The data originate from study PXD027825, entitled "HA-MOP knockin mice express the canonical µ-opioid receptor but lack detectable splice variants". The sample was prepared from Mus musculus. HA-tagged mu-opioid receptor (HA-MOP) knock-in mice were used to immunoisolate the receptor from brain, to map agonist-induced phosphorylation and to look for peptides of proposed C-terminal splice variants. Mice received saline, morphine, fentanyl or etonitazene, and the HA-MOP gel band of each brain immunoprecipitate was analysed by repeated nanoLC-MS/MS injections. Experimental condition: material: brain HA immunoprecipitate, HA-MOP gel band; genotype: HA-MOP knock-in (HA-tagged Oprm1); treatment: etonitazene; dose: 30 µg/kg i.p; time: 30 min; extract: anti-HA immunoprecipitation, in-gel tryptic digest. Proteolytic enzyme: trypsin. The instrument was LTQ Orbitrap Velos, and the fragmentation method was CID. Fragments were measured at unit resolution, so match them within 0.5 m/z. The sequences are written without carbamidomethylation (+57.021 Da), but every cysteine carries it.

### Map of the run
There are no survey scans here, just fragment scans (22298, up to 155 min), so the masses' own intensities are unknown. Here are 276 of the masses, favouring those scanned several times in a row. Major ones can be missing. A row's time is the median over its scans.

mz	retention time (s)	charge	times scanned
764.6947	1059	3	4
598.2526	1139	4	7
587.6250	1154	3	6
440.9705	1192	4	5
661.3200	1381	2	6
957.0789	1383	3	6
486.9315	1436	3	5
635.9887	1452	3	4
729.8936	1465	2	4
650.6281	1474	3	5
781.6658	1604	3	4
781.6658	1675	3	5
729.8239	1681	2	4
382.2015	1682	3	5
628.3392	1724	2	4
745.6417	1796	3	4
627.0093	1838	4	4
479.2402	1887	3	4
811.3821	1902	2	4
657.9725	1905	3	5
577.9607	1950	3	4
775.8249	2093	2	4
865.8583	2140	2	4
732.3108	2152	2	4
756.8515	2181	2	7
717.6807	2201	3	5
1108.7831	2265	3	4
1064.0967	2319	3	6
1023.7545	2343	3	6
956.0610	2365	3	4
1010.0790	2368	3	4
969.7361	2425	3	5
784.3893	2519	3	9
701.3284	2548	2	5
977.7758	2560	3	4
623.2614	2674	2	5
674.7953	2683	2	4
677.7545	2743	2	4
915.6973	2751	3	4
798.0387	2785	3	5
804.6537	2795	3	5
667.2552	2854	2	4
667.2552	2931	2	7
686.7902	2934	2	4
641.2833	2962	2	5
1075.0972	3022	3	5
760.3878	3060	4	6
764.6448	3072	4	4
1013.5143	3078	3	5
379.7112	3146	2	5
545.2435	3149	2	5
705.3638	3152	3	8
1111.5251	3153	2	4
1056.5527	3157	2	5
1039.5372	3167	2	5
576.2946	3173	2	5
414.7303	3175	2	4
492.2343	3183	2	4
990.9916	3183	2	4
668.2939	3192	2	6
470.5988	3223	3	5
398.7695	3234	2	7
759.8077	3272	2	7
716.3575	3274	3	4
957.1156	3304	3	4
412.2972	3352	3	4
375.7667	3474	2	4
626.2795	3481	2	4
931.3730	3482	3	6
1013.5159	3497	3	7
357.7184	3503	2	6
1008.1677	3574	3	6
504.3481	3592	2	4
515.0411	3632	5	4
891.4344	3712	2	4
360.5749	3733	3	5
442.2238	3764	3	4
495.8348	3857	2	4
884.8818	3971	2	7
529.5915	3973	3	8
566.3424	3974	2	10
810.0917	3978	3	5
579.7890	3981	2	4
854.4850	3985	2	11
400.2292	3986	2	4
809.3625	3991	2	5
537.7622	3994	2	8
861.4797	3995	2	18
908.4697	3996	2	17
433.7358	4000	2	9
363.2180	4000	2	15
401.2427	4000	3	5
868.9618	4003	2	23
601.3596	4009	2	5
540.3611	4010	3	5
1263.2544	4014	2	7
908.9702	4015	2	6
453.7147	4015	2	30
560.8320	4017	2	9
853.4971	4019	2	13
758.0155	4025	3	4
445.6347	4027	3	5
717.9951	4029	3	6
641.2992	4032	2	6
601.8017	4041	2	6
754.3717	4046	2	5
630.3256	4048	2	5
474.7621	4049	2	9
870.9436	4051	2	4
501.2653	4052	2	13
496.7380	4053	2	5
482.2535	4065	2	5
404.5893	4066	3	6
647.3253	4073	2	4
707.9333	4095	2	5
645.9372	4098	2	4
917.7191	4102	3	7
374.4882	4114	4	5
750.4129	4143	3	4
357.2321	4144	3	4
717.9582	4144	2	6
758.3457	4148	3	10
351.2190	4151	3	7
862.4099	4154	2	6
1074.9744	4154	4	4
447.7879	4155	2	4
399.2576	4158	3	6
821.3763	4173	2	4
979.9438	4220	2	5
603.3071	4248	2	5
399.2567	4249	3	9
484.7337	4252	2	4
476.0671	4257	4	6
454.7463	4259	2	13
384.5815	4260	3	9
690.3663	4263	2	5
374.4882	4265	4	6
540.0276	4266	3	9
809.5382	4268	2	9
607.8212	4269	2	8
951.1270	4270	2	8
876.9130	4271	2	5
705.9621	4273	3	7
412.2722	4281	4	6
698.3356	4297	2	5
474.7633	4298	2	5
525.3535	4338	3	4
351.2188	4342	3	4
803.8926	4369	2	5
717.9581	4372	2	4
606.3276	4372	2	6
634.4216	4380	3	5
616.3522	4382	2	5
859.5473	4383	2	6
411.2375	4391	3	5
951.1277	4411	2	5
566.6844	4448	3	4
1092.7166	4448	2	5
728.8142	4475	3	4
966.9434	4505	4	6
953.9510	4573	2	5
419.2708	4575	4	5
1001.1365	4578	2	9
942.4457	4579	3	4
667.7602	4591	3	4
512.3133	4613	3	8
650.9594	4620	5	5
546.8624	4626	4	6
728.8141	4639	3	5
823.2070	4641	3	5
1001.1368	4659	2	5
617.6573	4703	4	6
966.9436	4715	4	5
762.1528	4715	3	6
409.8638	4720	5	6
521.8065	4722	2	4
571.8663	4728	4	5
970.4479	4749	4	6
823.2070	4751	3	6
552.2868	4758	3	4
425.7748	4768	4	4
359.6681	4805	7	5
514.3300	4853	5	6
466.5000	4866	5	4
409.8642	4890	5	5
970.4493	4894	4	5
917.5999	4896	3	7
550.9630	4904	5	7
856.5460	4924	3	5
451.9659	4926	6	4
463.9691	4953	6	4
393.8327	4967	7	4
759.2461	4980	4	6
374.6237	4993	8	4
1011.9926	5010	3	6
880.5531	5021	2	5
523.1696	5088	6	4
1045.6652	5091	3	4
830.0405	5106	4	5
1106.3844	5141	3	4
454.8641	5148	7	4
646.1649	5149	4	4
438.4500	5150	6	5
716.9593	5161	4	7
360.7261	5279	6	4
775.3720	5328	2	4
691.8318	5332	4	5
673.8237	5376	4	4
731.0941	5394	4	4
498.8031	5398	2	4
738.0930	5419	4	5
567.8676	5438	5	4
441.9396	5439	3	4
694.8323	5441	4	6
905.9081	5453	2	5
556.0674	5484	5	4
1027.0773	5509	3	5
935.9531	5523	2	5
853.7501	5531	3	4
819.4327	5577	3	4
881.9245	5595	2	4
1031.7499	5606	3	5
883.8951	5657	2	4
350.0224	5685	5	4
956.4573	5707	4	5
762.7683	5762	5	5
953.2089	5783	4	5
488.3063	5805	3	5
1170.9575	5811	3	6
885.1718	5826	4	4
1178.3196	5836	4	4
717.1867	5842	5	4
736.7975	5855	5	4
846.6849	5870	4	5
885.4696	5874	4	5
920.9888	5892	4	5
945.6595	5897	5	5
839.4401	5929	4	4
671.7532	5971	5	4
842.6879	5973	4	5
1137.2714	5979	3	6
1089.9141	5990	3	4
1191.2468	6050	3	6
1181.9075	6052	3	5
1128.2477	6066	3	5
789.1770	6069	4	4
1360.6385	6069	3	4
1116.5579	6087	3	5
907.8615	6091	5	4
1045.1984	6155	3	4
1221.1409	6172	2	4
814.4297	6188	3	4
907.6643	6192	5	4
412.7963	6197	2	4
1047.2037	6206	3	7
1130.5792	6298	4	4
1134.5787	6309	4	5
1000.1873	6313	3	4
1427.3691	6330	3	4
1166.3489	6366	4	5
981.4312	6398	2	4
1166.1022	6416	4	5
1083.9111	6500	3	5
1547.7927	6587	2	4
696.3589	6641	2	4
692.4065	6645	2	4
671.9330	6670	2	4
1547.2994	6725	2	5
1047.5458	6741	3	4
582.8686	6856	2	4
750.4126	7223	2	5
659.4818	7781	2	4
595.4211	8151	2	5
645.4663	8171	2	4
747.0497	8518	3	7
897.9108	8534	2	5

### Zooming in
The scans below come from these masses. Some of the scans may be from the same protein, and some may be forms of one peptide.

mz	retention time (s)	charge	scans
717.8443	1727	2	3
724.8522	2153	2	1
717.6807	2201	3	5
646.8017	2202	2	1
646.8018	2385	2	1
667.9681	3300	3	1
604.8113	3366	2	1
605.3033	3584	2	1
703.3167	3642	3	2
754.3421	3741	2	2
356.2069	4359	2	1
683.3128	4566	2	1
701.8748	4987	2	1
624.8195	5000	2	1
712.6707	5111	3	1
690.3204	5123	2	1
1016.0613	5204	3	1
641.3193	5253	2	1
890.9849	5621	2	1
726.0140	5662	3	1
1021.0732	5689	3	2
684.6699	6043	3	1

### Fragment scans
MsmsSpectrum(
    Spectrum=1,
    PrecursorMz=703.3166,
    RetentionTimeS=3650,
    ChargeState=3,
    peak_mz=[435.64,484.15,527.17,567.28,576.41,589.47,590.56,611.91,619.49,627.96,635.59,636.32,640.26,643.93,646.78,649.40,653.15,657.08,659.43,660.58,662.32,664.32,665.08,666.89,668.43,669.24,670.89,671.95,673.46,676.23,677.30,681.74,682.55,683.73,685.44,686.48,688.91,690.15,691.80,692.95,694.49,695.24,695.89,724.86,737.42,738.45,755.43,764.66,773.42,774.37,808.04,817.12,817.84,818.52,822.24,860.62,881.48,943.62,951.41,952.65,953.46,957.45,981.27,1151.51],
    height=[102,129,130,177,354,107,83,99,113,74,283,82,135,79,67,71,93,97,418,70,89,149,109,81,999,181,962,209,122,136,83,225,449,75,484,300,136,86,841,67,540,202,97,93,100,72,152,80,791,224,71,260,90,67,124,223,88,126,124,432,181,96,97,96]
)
What each peak is:
1151.51,y10
576.41,y10^2
668.43,y12^2 +PS
724.86,y13^2 +I
817.12,y15^2 +SP
860.62,y16^2 +S
952.65,y18^2 +PS
635.59,y18^3
981.27,y19^2 +G
957.45,b10
685.44,y6-H3PO4
808.04,y15-H2O^2
755.43,b8-H2O
567.28,y4-H2O or y10-H2O^2
773.42,b8 or y14^2
670.89,parent-H3PO4^3
Candidates, best first:
1. M(ox)GPSSSPIPSPSPSPTDS(ph)KR | 0.45
2. M(ox)GPSSSPIPSPSPS(ph)PTDSKR | 0.35
3. M(ox)GPSSSPIPSPS(ph)PSPTDSKR | 0.10
4. M(ox)GPSSSPIPSPSPSPT(ph)DSKR | 0.05
Source protein: Protein kinase C gamma type (Prkcg, P63318)

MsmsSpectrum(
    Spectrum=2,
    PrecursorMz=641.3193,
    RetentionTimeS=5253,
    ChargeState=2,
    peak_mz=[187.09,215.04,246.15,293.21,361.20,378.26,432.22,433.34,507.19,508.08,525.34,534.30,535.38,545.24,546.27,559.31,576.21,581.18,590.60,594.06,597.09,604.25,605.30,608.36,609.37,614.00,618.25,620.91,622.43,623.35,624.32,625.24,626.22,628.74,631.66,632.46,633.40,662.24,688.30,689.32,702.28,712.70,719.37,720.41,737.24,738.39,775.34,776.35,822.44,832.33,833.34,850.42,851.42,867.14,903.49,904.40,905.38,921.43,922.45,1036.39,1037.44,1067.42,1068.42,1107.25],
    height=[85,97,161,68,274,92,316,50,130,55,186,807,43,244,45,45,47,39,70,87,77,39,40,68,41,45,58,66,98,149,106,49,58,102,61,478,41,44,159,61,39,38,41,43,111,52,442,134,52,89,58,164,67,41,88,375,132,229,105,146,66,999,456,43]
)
What each peak is:
246.15,y2 +AR
361.20,y3 +D
432.22,y4 +A
545.24,y5 +L
688.30,y6 +E(me)
775.34,y7 +S
904.40,y8 +E
1067.42,y9 +Y
534.30,y9^2
215.04,b2 +TL
378.26,b3 +Y
507.19,b4 +E
737.24,b6 +SE(me)
850.42,b7 +L
921.43,b8 +A
1036.39,b9 +D
525.34,y9-H2O^2
576.21,b5-H2O
719.37,b6-H2O
832.33,b7-H2O
903.49,b8-H2O
187.09,a2
822.44,a7
632.46,parent-H2O^2
433.34,y4 13C
508.08,b4 13C
546.27,y5 13C
689.32,y6 13C
738.39,b6 13C
776.35,y7 13C
833.34,b7-H2O 13C
851.42,b7 13C
905.38,y8 13C
922.45,b8 13C
1037.44,b9 13C
1068.42,y9 13C
Candidates, best first:
1. TLYESE(me)LADAR | 0.90
Source protein: Lamin-B2 (Lmnb2, P21619)

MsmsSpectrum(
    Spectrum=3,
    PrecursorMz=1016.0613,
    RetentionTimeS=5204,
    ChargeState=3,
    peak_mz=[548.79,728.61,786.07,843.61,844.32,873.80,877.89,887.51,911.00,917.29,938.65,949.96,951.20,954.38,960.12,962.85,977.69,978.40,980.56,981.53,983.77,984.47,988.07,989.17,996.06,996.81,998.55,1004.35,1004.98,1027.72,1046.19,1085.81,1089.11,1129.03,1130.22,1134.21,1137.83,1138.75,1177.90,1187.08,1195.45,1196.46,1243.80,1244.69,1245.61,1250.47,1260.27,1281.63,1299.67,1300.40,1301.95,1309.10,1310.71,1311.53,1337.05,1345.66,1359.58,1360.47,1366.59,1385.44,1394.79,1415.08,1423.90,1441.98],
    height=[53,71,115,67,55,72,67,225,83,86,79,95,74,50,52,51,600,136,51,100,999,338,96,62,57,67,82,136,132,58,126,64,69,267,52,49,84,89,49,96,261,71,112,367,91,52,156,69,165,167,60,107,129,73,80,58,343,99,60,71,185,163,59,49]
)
What each peak is:
981.53,y9
548.79,y10^2 +D
786.07,y14^2
843.61,y15^2 +D
1129.03,y20^2
1243.80,y22^2 +DD
877.89,y16-H3PO4^2
984.47,y17^2 or b18-H3PO4^2
983.77,parent-H3PO4^3
Candidates, best first:
1. VTETEDDSDSDS(ph)DDDEDDVHVTIGDIK | 0.70
2. VTETEDDS(ph)DSDSDDDEDDVHVTIGDIK | 0.10
3. VTETEDDSDS(ph)DSDDDEDDVHVTIGDIK | 0.10
Source protein: Pre-mRNA 3'-end-processing factor FIP1 (Fip1l1, Q9D824)

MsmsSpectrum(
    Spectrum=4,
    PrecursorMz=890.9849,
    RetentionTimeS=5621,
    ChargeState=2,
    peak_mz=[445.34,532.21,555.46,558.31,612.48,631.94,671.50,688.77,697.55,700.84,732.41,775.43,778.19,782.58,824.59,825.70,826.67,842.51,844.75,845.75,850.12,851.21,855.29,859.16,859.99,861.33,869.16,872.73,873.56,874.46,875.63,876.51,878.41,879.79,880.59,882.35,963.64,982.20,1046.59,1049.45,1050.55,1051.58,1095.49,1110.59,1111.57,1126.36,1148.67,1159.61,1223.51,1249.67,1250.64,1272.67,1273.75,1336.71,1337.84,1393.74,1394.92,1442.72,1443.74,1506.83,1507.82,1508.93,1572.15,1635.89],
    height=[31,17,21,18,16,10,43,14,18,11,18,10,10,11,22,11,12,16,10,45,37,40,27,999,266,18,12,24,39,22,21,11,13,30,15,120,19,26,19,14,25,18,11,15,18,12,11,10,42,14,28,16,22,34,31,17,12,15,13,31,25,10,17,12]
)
What each peak is:
445.34,y4
671.50,y6 +LL
1223.51,b10
1336.71,b11 +L
1506.83,b13 +GL
882.35,parent-H2O^2
1337.84,b11 13C
1507.82,b13 13C
Candidates, best first:
1. M(ox)RVESLSYQLLGLQK | 0.99
Source protein: Lamin-B2 (Lmnb2, P21619)

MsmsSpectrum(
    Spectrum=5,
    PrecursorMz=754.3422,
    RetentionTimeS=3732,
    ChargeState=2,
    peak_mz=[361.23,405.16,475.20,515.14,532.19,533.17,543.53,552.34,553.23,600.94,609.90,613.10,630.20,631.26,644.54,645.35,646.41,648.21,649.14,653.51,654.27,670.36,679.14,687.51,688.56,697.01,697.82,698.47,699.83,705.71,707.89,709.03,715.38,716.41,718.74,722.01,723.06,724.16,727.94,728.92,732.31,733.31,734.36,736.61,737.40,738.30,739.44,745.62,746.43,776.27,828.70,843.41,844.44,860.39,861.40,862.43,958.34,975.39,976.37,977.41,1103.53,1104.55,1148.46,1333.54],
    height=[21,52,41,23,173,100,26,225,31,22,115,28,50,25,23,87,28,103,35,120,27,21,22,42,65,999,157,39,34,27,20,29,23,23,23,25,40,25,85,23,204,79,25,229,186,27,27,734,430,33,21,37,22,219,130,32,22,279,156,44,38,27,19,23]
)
What each peak is:
361.23,y2 +WR
475.20,y3 +N
532.19,y4 +G
645.35,y5 +L
732.31,y6 +S
860.39,y7 +Q
975.39,y8 +D
1103.53,y9 +K
552.34,y9^2
609.90,y10^2 +D
653.51,y11^2 +S
697.01,y12^2 +S
405.16,b4
533.17,b5 +K
648.21,b6 +D
776.27,b7 +Q
1333.54,b12
715.38,y6-NH3
843.41,y7-NH3
630.20,b6-H2O
745.62,parent-H2O^2
646.41,y5 13C
649.14,b6 13C
733.31,y6 13C
844.44,y7-NH3 13C
861.40,y7 13C
1104.55,y9 13C
Candidates, best first:
1. N(deam)SSDKDQSLGNWR | 0.99
Source protein: Lamin-B2 (Lmnb2, P21619)

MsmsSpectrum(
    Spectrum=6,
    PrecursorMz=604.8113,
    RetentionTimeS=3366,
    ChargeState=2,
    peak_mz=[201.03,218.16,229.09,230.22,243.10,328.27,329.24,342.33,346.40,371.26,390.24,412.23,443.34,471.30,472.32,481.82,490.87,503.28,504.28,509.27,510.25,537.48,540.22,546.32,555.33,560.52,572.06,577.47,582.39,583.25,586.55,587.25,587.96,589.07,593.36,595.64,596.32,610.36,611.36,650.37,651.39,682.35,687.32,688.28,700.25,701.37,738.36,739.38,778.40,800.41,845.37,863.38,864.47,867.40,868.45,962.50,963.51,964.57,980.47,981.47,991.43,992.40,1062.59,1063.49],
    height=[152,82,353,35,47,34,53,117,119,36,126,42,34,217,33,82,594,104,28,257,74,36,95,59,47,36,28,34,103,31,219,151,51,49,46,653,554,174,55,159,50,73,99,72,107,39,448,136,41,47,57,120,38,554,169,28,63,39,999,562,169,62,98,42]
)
What each peak is:
218.16,y2 +AK
509.27,y4 +YQ
610.36,y5 +T
738.36,y6 +Q
867.40,y7 +E
980.47,y8 +L
490.87,y8^2
555.33,y9^2 +E
229.09,b2 +VE
342.33,b3 +L
471.30,b4 +E
700.25,b6 +QT
863.38,b7 +Y
991.43,b8 +Q
1062.59,b9 +A
328.27,y3-H2O
329.24,y3-NH3
593.36,y5-NH3
962.50,y8-H2O
481.82,y8-H2O^2
682.35,b6-H2O
845.37,b7-H2O
443.34,a4
201.03,a2 or y2-NH3
595.64,parent-H2O^2
472.32,b4 13C
510.25,y4 13C
611.36,y5 13C
701.37,b6 13C
739.38,y6 13C
864.47,b7 13C
868.45,y7 13C
981.47,y8 13C
992.40,b8 13C
1063.49,b9 13C
Candidates, best first:
1. VELEQTYQAK | 0.99
Source protein: Lamin-B2 (Lmnb2, P21619)

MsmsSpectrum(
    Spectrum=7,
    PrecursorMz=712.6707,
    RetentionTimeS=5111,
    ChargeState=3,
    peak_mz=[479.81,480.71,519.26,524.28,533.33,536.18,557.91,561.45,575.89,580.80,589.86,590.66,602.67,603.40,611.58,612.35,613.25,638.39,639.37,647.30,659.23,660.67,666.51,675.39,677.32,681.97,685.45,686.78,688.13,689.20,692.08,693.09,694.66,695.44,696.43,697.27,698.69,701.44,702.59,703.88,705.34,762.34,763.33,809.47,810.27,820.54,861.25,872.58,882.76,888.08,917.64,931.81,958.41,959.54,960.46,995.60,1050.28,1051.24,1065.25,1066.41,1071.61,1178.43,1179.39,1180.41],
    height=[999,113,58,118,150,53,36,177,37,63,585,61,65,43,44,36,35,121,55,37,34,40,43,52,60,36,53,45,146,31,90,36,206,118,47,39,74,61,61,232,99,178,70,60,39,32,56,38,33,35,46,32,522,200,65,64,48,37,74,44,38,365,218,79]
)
What each peak is:
519.26,y4
705.34,y6 +GE
762.34,y7 +G
958.41,y9 +PV
479.81,y9^2
1071.61,y10 +I
536.18,y10^2
533.33,b9^2
1178.43,b10 +I
589.86,b10^2
638.39,b11^2 +P
524.28,b9-H2O^2
688.13,b12^2 or y6-NH3
763.33,y7 13C
959.54,y9 13C
1179.39,b10 13C
Candidates, best first:
1. KDEPM(ox)DM(ox)SVIPVGGEPFQK | 0.99
Source protein: TP53-binding protein 1 (Tp53bp1, P70399)

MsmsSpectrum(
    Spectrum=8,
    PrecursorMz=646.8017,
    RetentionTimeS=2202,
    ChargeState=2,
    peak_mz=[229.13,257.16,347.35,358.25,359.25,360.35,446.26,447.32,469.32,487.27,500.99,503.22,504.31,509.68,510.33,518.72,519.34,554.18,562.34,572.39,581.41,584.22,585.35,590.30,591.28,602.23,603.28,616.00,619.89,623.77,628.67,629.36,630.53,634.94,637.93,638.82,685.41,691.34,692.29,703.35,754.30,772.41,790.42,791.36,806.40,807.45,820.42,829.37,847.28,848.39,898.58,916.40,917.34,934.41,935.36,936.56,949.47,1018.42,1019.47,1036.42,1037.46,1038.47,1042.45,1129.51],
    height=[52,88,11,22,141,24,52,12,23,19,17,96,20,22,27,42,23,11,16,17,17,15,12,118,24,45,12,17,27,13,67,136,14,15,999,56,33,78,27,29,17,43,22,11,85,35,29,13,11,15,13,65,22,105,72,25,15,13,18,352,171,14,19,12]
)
What each peak is:
359.25,y3 +PSR
446.26,y4 +S
503.22,y5 +G
590.30,y6 +S
691.34,y7 +T
806.40,y8 +D
1036.42,y10 +TE
518.72,y10^2
257.16,b2 +LE(me)
358.25,b3 +T
602.23,b5 +ED
703.35,b6 +T
790.42,b7 +S
934.41,b9 +GS
469.32,b4-H2O
685.41,b6-H2O
772.41,b7-H2O
916.40,b9-H2O
229.13,a2
637.93,parent-H2O^2
360.35,y3 13C
447.32,y4 13C
504.31,y5 13C
591.28,y6 13C
603.28,b5 13C
692.29,y7 13C
791.36,b7 13C
807.45,y8 13C
1037.46,y10 13C
Candidates, best first:
1. LE(me)TEDTSGSPSR | 0.90
Source protein: Lamin-B2 (Lmnb2, P21619)

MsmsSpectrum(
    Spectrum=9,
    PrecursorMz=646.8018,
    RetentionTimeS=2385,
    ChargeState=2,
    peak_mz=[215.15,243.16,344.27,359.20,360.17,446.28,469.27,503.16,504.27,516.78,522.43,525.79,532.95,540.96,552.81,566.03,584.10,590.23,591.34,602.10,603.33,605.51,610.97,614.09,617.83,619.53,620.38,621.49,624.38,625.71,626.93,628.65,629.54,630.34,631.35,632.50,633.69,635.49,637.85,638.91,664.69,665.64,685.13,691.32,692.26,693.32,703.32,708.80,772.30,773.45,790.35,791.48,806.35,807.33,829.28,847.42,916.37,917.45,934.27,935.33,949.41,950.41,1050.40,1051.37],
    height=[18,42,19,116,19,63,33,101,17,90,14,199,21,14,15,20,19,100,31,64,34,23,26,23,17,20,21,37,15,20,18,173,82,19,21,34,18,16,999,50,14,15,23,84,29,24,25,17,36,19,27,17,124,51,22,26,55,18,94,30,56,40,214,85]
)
The same precursor as scan 8, but 3 min later. A modification may sit on another residue here, which would move the fragments between the two sites. Shared peaks include that scan's b7, b9, y3, y4, y5, y6, y7 and y8.
What each peak is:
359.20,y3 +PSR
446.28,y4 +S
503.16,y5 +G
590.23,y6 +S
691.32,y7 +T
806.35,y8 +D
949.41,y9 +E(me)
1050.40,y10 +T
525.79,y10^2
243.16,b2 +LE
602.10,b5 +TE(me)D
703.32,b6 +T
790.35,b7 +S
847.42,b8 +G
934.27,b9 +S
516.78,y10-H2O^2
469.27,b4-H2O
772.30,b7-H2O
829.28,b8-H2O
916.37,b9-H2O
637.85,parent-H2O^2
360.17,y3 13C
504.27,y5 13C
591.34,y6 13C
692.26,y7 13C
773.45,b7-H2O 13C
791.48,b7 13C
807.33,y8 13C
917.45,b9-H2O 13C
935.33,b9 13C
950.41,y9 13C
1051.37,y10 13C
Candidates, best first:
1. LETE(me)DTSGSPSR | 0.90
Source protein: Lamin-B2 (Lmnb2, P21619)

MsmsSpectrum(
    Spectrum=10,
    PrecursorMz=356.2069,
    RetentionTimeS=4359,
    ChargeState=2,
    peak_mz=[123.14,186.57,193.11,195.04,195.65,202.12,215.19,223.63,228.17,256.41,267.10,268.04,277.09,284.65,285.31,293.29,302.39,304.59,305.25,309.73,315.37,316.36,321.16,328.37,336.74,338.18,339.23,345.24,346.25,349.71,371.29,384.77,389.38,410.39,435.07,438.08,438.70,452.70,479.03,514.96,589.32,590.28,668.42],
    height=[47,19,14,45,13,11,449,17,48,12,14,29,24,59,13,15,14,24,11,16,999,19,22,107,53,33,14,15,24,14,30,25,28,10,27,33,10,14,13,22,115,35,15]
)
What each peak is: no assignments
Candidates, best first: unknown

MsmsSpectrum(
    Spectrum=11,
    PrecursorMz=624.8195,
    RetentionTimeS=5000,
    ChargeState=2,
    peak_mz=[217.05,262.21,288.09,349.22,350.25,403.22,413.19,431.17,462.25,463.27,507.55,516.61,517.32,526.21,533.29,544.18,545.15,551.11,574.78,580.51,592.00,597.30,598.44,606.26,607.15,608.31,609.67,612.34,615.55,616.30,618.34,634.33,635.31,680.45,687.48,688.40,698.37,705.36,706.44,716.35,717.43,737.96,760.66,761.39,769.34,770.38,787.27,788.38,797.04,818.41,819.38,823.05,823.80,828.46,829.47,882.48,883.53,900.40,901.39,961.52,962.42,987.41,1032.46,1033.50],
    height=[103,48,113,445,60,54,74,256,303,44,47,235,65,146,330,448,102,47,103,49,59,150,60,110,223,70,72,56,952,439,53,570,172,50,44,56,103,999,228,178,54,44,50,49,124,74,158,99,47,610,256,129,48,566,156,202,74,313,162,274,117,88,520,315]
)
What each peak is:
262.21,y2 +DK
349.22,y3 +S
462.25,y4 +L
533.29,y5 +A
634.33,y6 +T
705.36,y7 +A
818.41,y8 +L
961.52,y9 +E(me)
1032.46,y10 +A
217.05,b2 +SE
288.09,b3 +A
431.17,b4 +E(me)
544.18,b5 +L
716.35,b7 +AT
787.27,b8 +A
900.40,b9 +L
987.41,b10 +S
687.48,y7-H2O
413.19,b4-H2O
526.21,b5-H2O
597.30,b6-H2O
698.37,b7-H2O
769.34,b8-H2O
882.48,b9-H2O
403.22,a4
615.55,parent-H2O^2
350.25,y3 13C
463.27,y4 13C
545.15,b5 13C
598.44,b6-H2O 13C
635.31,y6 13C
706.44,y7 13C
717.43,b7 13C
788.38,b8 13C
819.38,y8 13C
883.53,b9-H2O 13C
901.39,b9 13C
962.42,y9 13C
1033.50,y10 13C
Candidates, best first:
1. SEAE(me)LATALSDK | 0.90
Source protein: Lamin-B2 (Lmnb2, P21619)

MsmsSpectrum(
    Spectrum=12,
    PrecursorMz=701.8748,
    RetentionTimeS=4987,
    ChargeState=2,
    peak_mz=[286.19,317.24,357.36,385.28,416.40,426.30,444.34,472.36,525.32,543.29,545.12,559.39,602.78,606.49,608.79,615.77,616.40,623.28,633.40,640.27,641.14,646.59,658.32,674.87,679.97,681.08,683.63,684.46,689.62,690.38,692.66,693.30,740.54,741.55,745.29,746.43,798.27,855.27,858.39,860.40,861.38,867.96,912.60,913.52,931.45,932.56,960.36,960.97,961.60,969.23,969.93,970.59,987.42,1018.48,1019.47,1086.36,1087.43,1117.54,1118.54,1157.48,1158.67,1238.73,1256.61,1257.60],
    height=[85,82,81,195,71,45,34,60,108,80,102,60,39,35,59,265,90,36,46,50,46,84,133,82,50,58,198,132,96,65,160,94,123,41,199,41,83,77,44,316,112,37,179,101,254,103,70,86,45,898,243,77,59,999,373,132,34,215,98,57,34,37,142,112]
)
What each peak is:
317.24,y3 +AVK
416.40,y4 +V
745.29,y7 +GE(me)E
860.40,y8 +D
931.45,y9 +A
1018.48,y10 +S
1117.54,y11 +V
559.39,y11^2
615.77,y12^2 +L
286.19,b3 +TAL
385.28,b4 +V
472.36,b5 +S
543.29,b6 +A
658.32,b7 +D
858.39,b9 +GE(me)
987.42,b10 +E
1086.36,b11 +V
1157.48,b12 +A
1256.61,b13 +V
525.32,b6-H2O
640.27,b7-H2O
1238.73,b13-H2O
444.34,a5
692.66,parent-H2O^2
746.43,y7 13C
861.38,y8 13C
932.56,y9 13C
1019.47,y10 13C
1087.43,b11 13C
1118.54,y11 13C
1158.67,b12 13C
1257.60,b13 13C
Candidates, best first:
1. TALVSADGE(me)EVAVK | 0.80
2. TALVSADGEE(me)VAVK | 0.10
Source protein: Lamin-B2 (Lmnb2, P21619)

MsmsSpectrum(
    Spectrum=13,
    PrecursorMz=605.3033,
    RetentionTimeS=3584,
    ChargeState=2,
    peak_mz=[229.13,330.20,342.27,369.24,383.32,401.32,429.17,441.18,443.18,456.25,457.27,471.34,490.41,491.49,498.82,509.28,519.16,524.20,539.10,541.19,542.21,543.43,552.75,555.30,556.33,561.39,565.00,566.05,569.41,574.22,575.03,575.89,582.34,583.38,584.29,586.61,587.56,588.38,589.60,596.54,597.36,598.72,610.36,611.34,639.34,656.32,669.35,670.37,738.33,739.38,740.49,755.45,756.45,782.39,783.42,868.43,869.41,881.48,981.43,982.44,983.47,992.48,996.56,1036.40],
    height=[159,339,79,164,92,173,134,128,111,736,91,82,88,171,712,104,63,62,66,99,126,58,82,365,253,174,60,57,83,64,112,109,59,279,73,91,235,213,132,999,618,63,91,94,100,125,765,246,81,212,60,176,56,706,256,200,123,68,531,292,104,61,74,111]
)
Against scan 6, the neutral mass is about 0.98 Da heavier. Recurring here: scan 6's b2, b3, b4, y4 and y5.
What each peak is:
509.28,y4
610.36,y5 +T
739.38,y6 +Q(deam)
868.43,y7 +E
981.43,y8 +L
491.49,y8^2
229.13,b2 +VE
342.27,b3 +L
471.34,b4 +E
992.48,b8
582.34,b5-H2O
443.18,a4
596.54,parent-H2O^2
740.49,y6 13C
869.41,y7 13C
982.44,y8 13C
Candidates, best first:
1. VELEQ(deam)TYQAK | 0.95
2. VELEQTYQ(deam)AK | 0.05
Source protein: Lamin-B2 (Lmnb2, P21619)

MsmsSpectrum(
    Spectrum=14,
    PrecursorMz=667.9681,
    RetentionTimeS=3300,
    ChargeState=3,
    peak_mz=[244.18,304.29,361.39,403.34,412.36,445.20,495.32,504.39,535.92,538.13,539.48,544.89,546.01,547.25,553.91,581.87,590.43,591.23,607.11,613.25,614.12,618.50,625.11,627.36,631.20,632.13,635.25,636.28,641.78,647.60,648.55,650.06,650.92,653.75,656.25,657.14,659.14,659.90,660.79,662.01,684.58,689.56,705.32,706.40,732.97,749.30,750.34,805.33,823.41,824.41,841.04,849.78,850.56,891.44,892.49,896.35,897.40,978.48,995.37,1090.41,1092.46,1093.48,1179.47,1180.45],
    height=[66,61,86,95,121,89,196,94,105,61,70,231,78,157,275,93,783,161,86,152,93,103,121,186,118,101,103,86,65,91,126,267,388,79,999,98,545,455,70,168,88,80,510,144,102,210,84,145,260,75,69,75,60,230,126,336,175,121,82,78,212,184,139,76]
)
What each peak is:
304.29,y2 +ER
635.25,y5 +SDE
749.30,y6 +N
896.35,y7 +F
995.37,y8 +V
1179.47,y10 +PS
590.43,y10^2
689.56,y12^2 +PT
732.97,y13^2 +S
538.13,b4
823.41,b7 +SPT
412.36,b7^2
504.39,b9^2 +PS
553.91,b10^2 +V
627.36,b11^2 +F
684.58,b12^2 +N
705.32,b6-NH3
805.33,b7-H2O
495.32,b9-H2O^2
544.89,b10-H2O^2
618.50,b11-H2O^2
841.04,b15-H2O^2
625.11,b5 or y16^3
662.01,parent-H2O^3
706.40,b6-NH3 13C
750.34,y6 13C
824.41,b7 13C
897.40,y7 13C
1180.45,y10 13C
Candidates, best first:
1. ERDHSPTPSVFNSDEER | 0.99
Source protein: Pre-mRNA 3'-end-processing factor FIP1 (Fip1l1, Q9D824)

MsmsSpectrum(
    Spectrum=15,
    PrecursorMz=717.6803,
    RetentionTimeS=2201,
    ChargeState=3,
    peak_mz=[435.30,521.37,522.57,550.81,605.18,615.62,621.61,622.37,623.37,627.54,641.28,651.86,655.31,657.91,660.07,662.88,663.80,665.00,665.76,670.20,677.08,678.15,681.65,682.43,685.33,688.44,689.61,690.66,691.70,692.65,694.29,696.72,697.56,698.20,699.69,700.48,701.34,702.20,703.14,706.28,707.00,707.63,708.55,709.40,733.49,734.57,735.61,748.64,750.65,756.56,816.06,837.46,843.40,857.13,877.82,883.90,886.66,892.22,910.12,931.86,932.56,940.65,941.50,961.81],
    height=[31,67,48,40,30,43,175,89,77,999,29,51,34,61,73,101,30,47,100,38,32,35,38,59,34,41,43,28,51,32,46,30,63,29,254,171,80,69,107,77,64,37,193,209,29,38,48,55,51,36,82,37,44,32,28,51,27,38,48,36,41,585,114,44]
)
What each peak is:
521.37,y5
837.46,y8 +SQT
940.65,y18^2
627.54,y18^3
709.40,b7
816.06,b16^2
Candidates, best first:
1. TGLPPSRN(deam)STSSQSQTSTASR | 0.55
2. TGLPPSRNSTSSQ(deam)SQTSTASR | 0.30
Source protein: Pre-mRNA 3'-end-processing factor FIP1 (Fip1l1, Q9D824)

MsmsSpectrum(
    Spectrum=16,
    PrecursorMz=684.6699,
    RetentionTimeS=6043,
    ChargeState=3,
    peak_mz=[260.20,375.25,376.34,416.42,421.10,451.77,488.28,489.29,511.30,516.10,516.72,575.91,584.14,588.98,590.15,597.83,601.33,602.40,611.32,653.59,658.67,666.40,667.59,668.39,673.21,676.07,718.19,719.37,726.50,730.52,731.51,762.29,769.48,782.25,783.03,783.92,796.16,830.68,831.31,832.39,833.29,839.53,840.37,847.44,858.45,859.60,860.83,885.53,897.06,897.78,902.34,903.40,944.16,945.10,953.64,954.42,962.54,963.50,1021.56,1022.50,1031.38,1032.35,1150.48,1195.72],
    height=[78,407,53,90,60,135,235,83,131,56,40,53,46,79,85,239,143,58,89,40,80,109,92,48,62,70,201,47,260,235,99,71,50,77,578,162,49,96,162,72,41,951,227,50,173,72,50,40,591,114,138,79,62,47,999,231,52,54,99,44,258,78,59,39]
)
What each peak is:
260.20,y2 +IK
375.25,y3 +D
488.28,y4 +L
601.33,y5 +L
730.52,y6 +E
858.45,y7 +Q
1021.56,y8 +Y
511.30,y8^2
1150.48,y9 +E
575.91,y9^2
611.32,y10^2 +A
590.15,b5
718.19,b6 +Q
831.31,b7 +L
902.34,b8 +A
451.77,b8^2
1031.38,b9 +E
516.10,b9^2
597.83,b10^2 +Y
726.50,b12^2 +QE
783.03,b13^2 +L
839.53,b14^2 +L
897.06,b15^2 +D
953.64,b16^2 +I
376.34,y3 13C
489.29,y4 13C
602.40,y5 13C
719.37,b6 13C
731.51,y6 13C
832.39,b7 13C
859.60,y7 13C
903.40,b8 13C
1022.50,y8 13C
1032.35,b9 13C
Candidates, best first:
1. DAM(ox)QQQLAEYQELLDIK | 0.99
Source protein: Lamin-B2 (Lmnb2, P21619)

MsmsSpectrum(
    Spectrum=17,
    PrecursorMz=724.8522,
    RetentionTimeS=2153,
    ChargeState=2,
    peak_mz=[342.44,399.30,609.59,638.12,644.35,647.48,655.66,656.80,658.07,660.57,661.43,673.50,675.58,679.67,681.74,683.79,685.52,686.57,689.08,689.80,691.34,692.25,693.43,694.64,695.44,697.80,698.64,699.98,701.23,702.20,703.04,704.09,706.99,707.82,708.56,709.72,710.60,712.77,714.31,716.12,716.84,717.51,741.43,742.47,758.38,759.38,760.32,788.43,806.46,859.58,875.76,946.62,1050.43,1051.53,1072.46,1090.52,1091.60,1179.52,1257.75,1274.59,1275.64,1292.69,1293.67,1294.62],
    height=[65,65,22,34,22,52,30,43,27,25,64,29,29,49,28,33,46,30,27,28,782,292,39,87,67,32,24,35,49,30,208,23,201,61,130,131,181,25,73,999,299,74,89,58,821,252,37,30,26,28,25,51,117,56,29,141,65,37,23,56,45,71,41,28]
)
Relative to scan 9, this peptide measures about 156.10 Da heavier. Shared peaks include that scan's y7, y8 and y10. Shifted by that mass: scan 9's b2 to 399.30 (b3 here), b5 to 758.38 (b6 here), b6 to 859.58 (b7 here), b9 to 1090.52 (b10 here).
What each peak is:
691.34,y7
806.46,y8 +D
1050.43,y10 +TE(me)
1179.52,y11 +E
1292.69,y12 +L
399.30,b3 +RLE
758.38,b6 +TE(me)D
859.58,b7 +T
1090.52,b10 +SGS
788.43,y8-H2O
741.43,b6-NH3
1072.46,b10-H2O
716.12,parent-H2O^2
692.25,y7 13C
759.38,b6 13C
1051.53,y10 13C
1091.60,b10 13C
1293.67,y12 13C
Candidates, best first:
1. RLETE(me)DTSGSPSR | 0.85
Source protein: Lamin-B2 (Lmnb2, P21619)

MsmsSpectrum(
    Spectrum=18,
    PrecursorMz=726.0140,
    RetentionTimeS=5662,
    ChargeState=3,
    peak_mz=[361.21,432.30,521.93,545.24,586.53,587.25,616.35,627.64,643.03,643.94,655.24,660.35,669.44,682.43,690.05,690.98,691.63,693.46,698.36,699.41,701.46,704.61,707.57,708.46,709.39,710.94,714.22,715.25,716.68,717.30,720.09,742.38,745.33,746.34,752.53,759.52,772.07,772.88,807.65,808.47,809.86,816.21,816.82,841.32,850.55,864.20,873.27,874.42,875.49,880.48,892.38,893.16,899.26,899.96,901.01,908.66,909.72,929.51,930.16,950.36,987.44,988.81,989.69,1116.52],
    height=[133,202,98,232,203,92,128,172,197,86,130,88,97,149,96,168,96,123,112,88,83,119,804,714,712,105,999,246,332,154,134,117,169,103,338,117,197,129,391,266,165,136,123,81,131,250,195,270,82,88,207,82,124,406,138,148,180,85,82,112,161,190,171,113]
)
What each peak is:
361.21,y3 +GER
432.30,y4 +A
545.24,y5 +L
616.35,y6 +A
745.33,y7 +E
987.44,y9 +LE
1116.52,y10 +E
752.53,y13^2 +HIH
809.86,y14^2 +N(deam)
716.68,b13^2
908.66,b17^2
655.24,b7-H2O
707.57,b13-H2O^2
874.42,y8 or y15^2
720.09,parent-H2O^3
746.34,y7 13C
Candidates, best first:
1. QASAAEN(deam)HIHELEEALAGER | 0.50
2. Q(deam)ASAAENHIHELEEALAGER | 0.35
Source protein: Lamin-B2 (Lmnb2, P21619)

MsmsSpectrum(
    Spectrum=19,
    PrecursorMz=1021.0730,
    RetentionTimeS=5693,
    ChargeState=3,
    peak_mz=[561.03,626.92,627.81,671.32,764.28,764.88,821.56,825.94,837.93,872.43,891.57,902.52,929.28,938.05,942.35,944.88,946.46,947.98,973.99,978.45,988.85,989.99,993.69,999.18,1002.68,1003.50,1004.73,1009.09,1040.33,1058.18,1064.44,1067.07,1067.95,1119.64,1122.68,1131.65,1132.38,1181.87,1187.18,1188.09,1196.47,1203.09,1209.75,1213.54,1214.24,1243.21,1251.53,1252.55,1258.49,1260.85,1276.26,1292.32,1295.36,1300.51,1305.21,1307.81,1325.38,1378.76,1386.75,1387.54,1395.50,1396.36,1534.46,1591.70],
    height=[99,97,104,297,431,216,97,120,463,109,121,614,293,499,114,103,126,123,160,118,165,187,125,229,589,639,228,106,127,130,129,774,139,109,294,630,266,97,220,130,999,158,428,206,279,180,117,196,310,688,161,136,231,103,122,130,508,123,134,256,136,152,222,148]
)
What each peak is:
764.28,y13^2
837.93,y14^2 +F
902.52,y15^2 +E
938.05,y16^2 +A
1002.68,y17^2 +E
1067.07,y18^2 +E
1131.65,y19^2 +E
1196.47,y20^2 +E
1260.85,y21^2 +E
1325.38,y22^2 +E
671.32,b6
929.28,b8 +EE
1258.49,b11 +EEA
1387.54,b12 +E
1534.46,b13 +F
1591.70,b14 +G
1181.87,b20^2
1395.50,b24^2
1040.33,b9-H2O
973.99,b17-H2O^2
1386.75,b24-H2O^2
1058.18,b9 or y18-H2O^2
1187.18,y20-H2O^2 or b10
Candidates, best first:
1. EN(-nh3)GEEEEEEEAEFGEEDLFHQQGDPR | 0.70
Source protein: Lamin-B2 (Lmnb2, P21619), if the peptide is right

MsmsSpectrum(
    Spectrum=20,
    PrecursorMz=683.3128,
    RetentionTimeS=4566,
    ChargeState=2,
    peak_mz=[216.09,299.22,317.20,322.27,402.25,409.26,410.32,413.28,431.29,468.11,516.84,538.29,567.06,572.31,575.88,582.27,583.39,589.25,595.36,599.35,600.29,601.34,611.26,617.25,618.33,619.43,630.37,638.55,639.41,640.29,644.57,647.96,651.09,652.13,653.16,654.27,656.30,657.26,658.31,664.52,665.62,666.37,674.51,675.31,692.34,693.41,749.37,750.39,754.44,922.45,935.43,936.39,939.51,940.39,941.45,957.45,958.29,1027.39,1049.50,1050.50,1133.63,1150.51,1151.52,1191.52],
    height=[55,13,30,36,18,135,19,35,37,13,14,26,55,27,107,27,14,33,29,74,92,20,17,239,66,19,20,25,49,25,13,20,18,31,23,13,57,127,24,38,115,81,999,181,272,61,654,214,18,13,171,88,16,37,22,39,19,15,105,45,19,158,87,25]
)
What each peak is:
322.27,y2 +FR
409.26,y3 +S
538.29,y4 +E
595.36,y5 +G
692.34,y6 +P
749.37,y7 +G
935.43,y8 +W
1049.50,y9 +N
1150.51,y10 +T
575.88,y10^2
216.09,b2 +SQ
317.20,b3 +T
431.29,b4 +N
617.25,b5 +W
957.45,b9
1191.52,b11 +SF
413.28,b4-H2O
599.35,b5-H2O
600.29,b5-NH3
656.30,b6-H2O
657.26,b6-NH3
940.39,b9-NH3
589.25,a5
674.51,parent-H2O^2
410.32,y3 13C
601.34,b5-NH3 13C
618.33,b5 13C
658.31,b6-NH3 13C
693.41,y6 13C
750.39,y7 13C
936.39,y8 13C
941.45,b9-NH3 13C
958.29,b9 13C
1050.50,y9 13C
1151.52,y10 13C
Candidates, best first:
1. SQTNWGPGESFR | 0.99
Source protein: Lamin-B2 (Lmnb2, P21619)

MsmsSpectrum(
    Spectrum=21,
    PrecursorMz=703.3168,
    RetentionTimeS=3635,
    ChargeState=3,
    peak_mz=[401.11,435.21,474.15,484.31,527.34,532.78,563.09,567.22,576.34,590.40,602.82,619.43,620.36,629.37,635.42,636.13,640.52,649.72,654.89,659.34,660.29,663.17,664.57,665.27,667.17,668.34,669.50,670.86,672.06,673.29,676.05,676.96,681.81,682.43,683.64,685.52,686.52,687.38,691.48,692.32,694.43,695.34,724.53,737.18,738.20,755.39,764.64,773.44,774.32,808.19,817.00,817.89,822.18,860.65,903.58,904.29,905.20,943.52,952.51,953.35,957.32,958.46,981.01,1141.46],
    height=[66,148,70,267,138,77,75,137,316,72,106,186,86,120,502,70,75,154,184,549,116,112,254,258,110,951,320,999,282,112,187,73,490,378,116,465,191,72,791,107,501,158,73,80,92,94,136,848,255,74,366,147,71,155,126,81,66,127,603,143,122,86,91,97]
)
What each peak is:
576.34,y10^2
668.34,y12^2 +PS
817.00,y15^2 +SPI
860.65,y16^2 +S
904.29,y17^2 +S
952.51,y18^2 +P
635.42,y18^3
981.01,y19^2 +G
563.09,b6
957.32,b10
1141.46,b12 +PS
663.17,b14^2 +PS
676.05,y13-H3PO4^2
724.53,y14-H3PO4^2
755.39,b8-H2O
567.22,y4-H2O or y10-H2O^2
773.44,b8 or y14^2
903.58,b18^2 or y18-H3PO4^2
670.86,parent-H3PO4^3
958.46,b10 13C
Candidates, best first:
1. M(ox)GPSSSPIPSPSPSPTDS(ph)KR | 0.40
2. M(ox)GPSSSPIPSPSPS(ph)PTDSKR | 0.40
3. M(ox)GPSSSPIPSPS(ph)PSPTDSKR | 0.05
4. M(ox)GPSSSPIPSPSPSPT(ph)DSKR | 0.05
Source protein: Protein kinase C gamma type (Prkcg, P63318)

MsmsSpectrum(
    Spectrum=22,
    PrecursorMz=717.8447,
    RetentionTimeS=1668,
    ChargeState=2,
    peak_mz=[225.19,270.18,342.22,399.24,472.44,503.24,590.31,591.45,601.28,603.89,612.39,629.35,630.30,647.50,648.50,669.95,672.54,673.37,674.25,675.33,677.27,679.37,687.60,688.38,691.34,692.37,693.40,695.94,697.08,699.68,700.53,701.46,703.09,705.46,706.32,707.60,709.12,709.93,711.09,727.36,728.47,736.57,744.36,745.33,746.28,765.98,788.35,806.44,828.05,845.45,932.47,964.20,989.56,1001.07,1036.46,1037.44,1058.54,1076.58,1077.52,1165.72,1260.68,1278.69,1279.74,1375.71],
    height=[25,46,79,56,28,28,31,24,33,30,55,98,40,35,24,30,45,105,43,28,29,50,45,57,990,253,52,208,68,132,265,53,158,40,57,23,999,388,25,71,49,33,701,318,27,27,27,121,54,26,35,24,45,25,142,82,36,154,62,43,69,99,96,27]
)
Against scan 17, this peptide measures about 14.02 Da lighter. Recurring here: scan 17's b3, y7 and y8. Moved by the same mass: that scan's b6 to 744.36, b7 to 845.45, b10 to 1076.58, y10 to 1036.46, y12 to 1278.69.
What each peak is:
503.24,y5
590.31,y6 +S
691.34,y7 +T
806.44,y8 +D
1036.46,y10 +TE
1278.69,y12 +LE
270.18,b2 +RL
399.24,b3 +E
629.35,b5 +TE
744.36,b6 +D
845.45,b7 +T
932.47,b8 +S
989.56,b9 +G
1076.58,b10 +S
342.22,y3-NH3
673.37,y7-H2O
788.35,y8-H2O
612.39,b5-NH3
727.36,b6-NH3
1058.54,b10-H2O
472.44,a4
601.28,a5
709.12,parent-H2O^2
630.30,b5 13C
674.25,y7-H2O 13C
692.37,y7 13C
745.33,b6 13C
1037.44,y10 13C
1077.52,b10 13C
1279.74,y12 13C
Candidates, best first:
1. RLETEDTSGSPSR | 0.99
Source protein: Lamin-B2 (Lmnb2, P21619)

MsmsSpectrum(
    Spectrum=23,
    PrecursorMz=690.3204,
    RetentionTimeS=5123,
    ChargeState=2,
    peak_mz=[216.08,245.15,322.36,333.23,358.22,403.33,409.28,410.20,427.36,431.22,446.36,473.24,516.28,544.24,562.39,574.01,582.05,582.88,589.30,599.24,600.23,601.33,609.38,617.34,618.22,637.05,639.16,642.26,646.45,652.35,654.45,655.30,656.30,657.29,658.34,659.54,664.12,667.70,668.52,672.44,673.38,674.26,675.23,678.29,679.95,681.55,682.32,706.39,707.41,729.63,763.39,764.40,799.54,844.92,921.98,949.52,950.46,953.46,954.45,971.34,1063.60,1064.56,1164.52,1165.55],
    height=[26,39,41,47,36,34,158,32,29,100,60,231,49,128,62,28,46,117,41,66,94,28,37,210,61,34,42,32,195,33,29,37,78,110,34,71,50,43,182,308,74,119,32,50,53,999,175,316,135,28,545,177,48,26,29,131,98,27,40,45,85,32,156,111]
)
Compared with scan 20, this peptide measures about 14.02 Da heavier. Recurring here: that scan's b2, b4, b5, y2 and y3. Shifted by that mass: scan 20's b9 to 971.34, y5 to 609.38, y6 to 706.39, y7 to 763.39, y8 to 949.52.
What each peak is:
322.36,y2 +FR
409.28,y3 +S
609.38,y5 +GE(me)
706.39,y6 +P
763.39,y7 +G
949.52,y8 +W
1063.60,y9 +N
1164.52,y10 +T
582.88,y10^2
216.08,b2 +SQ
431.22,b4 +TN
617.34,b5 +W
674.26,b6 +G
971.34,b9 +PGE(me)
599.24,b5-H2O
600.23,b5-NH3
656.30,b6-H2O
657.29,b6-NH3
953.46,b9-H2O
954.45,b9-NH3
589.30,a5
681.55,parent-H2O^2
410.20,y3 13C
601.33,b5-NH3 13C
618.22,b5 13C
658.34,b6-NH3 13C
675.23,b6 13C
707.41,y6 13C
764.40,y7 13C
950.46,y8 13C
1064.56,y9 13C
1165.55,y10 13C
Candidates, best first:
1. SQTNWGPGE(me)SFR | 0.85
Source protein: Lamin-B2 (Lmnb2, P21619)

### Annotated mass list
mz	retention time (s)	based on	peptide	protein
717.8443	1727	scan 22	RLETEDTSGSPSR	Lmnb2
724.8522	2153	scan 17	RLETE(me)DTSGSPSR	Lmnb2
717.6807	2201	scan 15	TGLPPSRN(deam)STSSQSQTSTASR (site uncertain)	Fip1l1
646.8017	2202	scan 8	LE(me)TEDTSGSPSR	Lmnb2
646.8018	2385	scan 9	LETE(me)DTSGSPSR	Lmnb2
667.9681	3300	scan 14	ERDHSPTPSVFNSDEER	Fip1l1
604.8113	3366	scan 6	VELEQTYQAK	Lmnb2
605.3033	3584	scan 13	VELEQ(deam)TYQAK (site uncertain)	Lmnb2
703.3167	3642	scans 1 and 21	M(ox)GPSSSPIPSPSPSPTDS(ph)KR (site uncertain)	Prkcg
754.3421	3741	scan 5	N(deam)SSDKDQSLGNWR	Lmnb2
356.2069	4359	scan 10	not assigned	-
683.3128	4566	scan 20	SQTNWGPGESFR	Lmnb2
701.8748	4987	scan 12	TALVSADGE(me)EVAVK (site uncertain)	Lmnb2
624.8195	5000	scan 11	SEAE(me)LATALSDK	Lmnb2
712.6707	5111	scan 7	KDEPM(ox)DM(ox)SVIPVGGEPFQK	Tp53bp1
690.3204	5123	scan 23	SQTNWGPGE(me)SFR	Lmnb2
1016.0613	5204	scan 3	VTETEDDSDSDS(ph)DDDEDDVHVTIGDIK (site uncertain)	Fip1l1
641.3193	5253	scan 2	TLYESE(me)LADAR	Lmnb2
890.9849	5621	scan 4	M(ox)RVESLSYQLLGLQK	Lmnb2
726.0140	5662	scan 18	QASAAEN(deam)HIHELEEALAGER (site uncertain)	Lmnb2
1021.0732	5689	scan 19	EN(-nh3)GEEEEEEEAEFGEEDLFHQQGDPR (uncertain)	Lmnb2, if the peptide is right
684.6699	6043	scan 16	DAM(ox)QQQLAEYQELLDIK	Lmnb2

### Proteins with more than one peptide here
- Scans 2, 4, 5, 6, 8, 9, 11, 12, 13, 16, 17, 18, 20, 22 and 23: 11 peptides of Lamin-B2 (Lmnb2, P21619). These scans cover residues 72-82, 137-148, 254-263, 290-324, 343-359, 418-430, 466-478 and 526-551 of its 596 residues. Scan 19 may belong here too.
- Scans 3, 14 and 15: 3 peptides of Pre-mRNA 3'-end-processing factor FIP1 (Fip1l1, Q9D824). These scans cover residues 77-103, 242-262 and 475-491 of its 581 residues.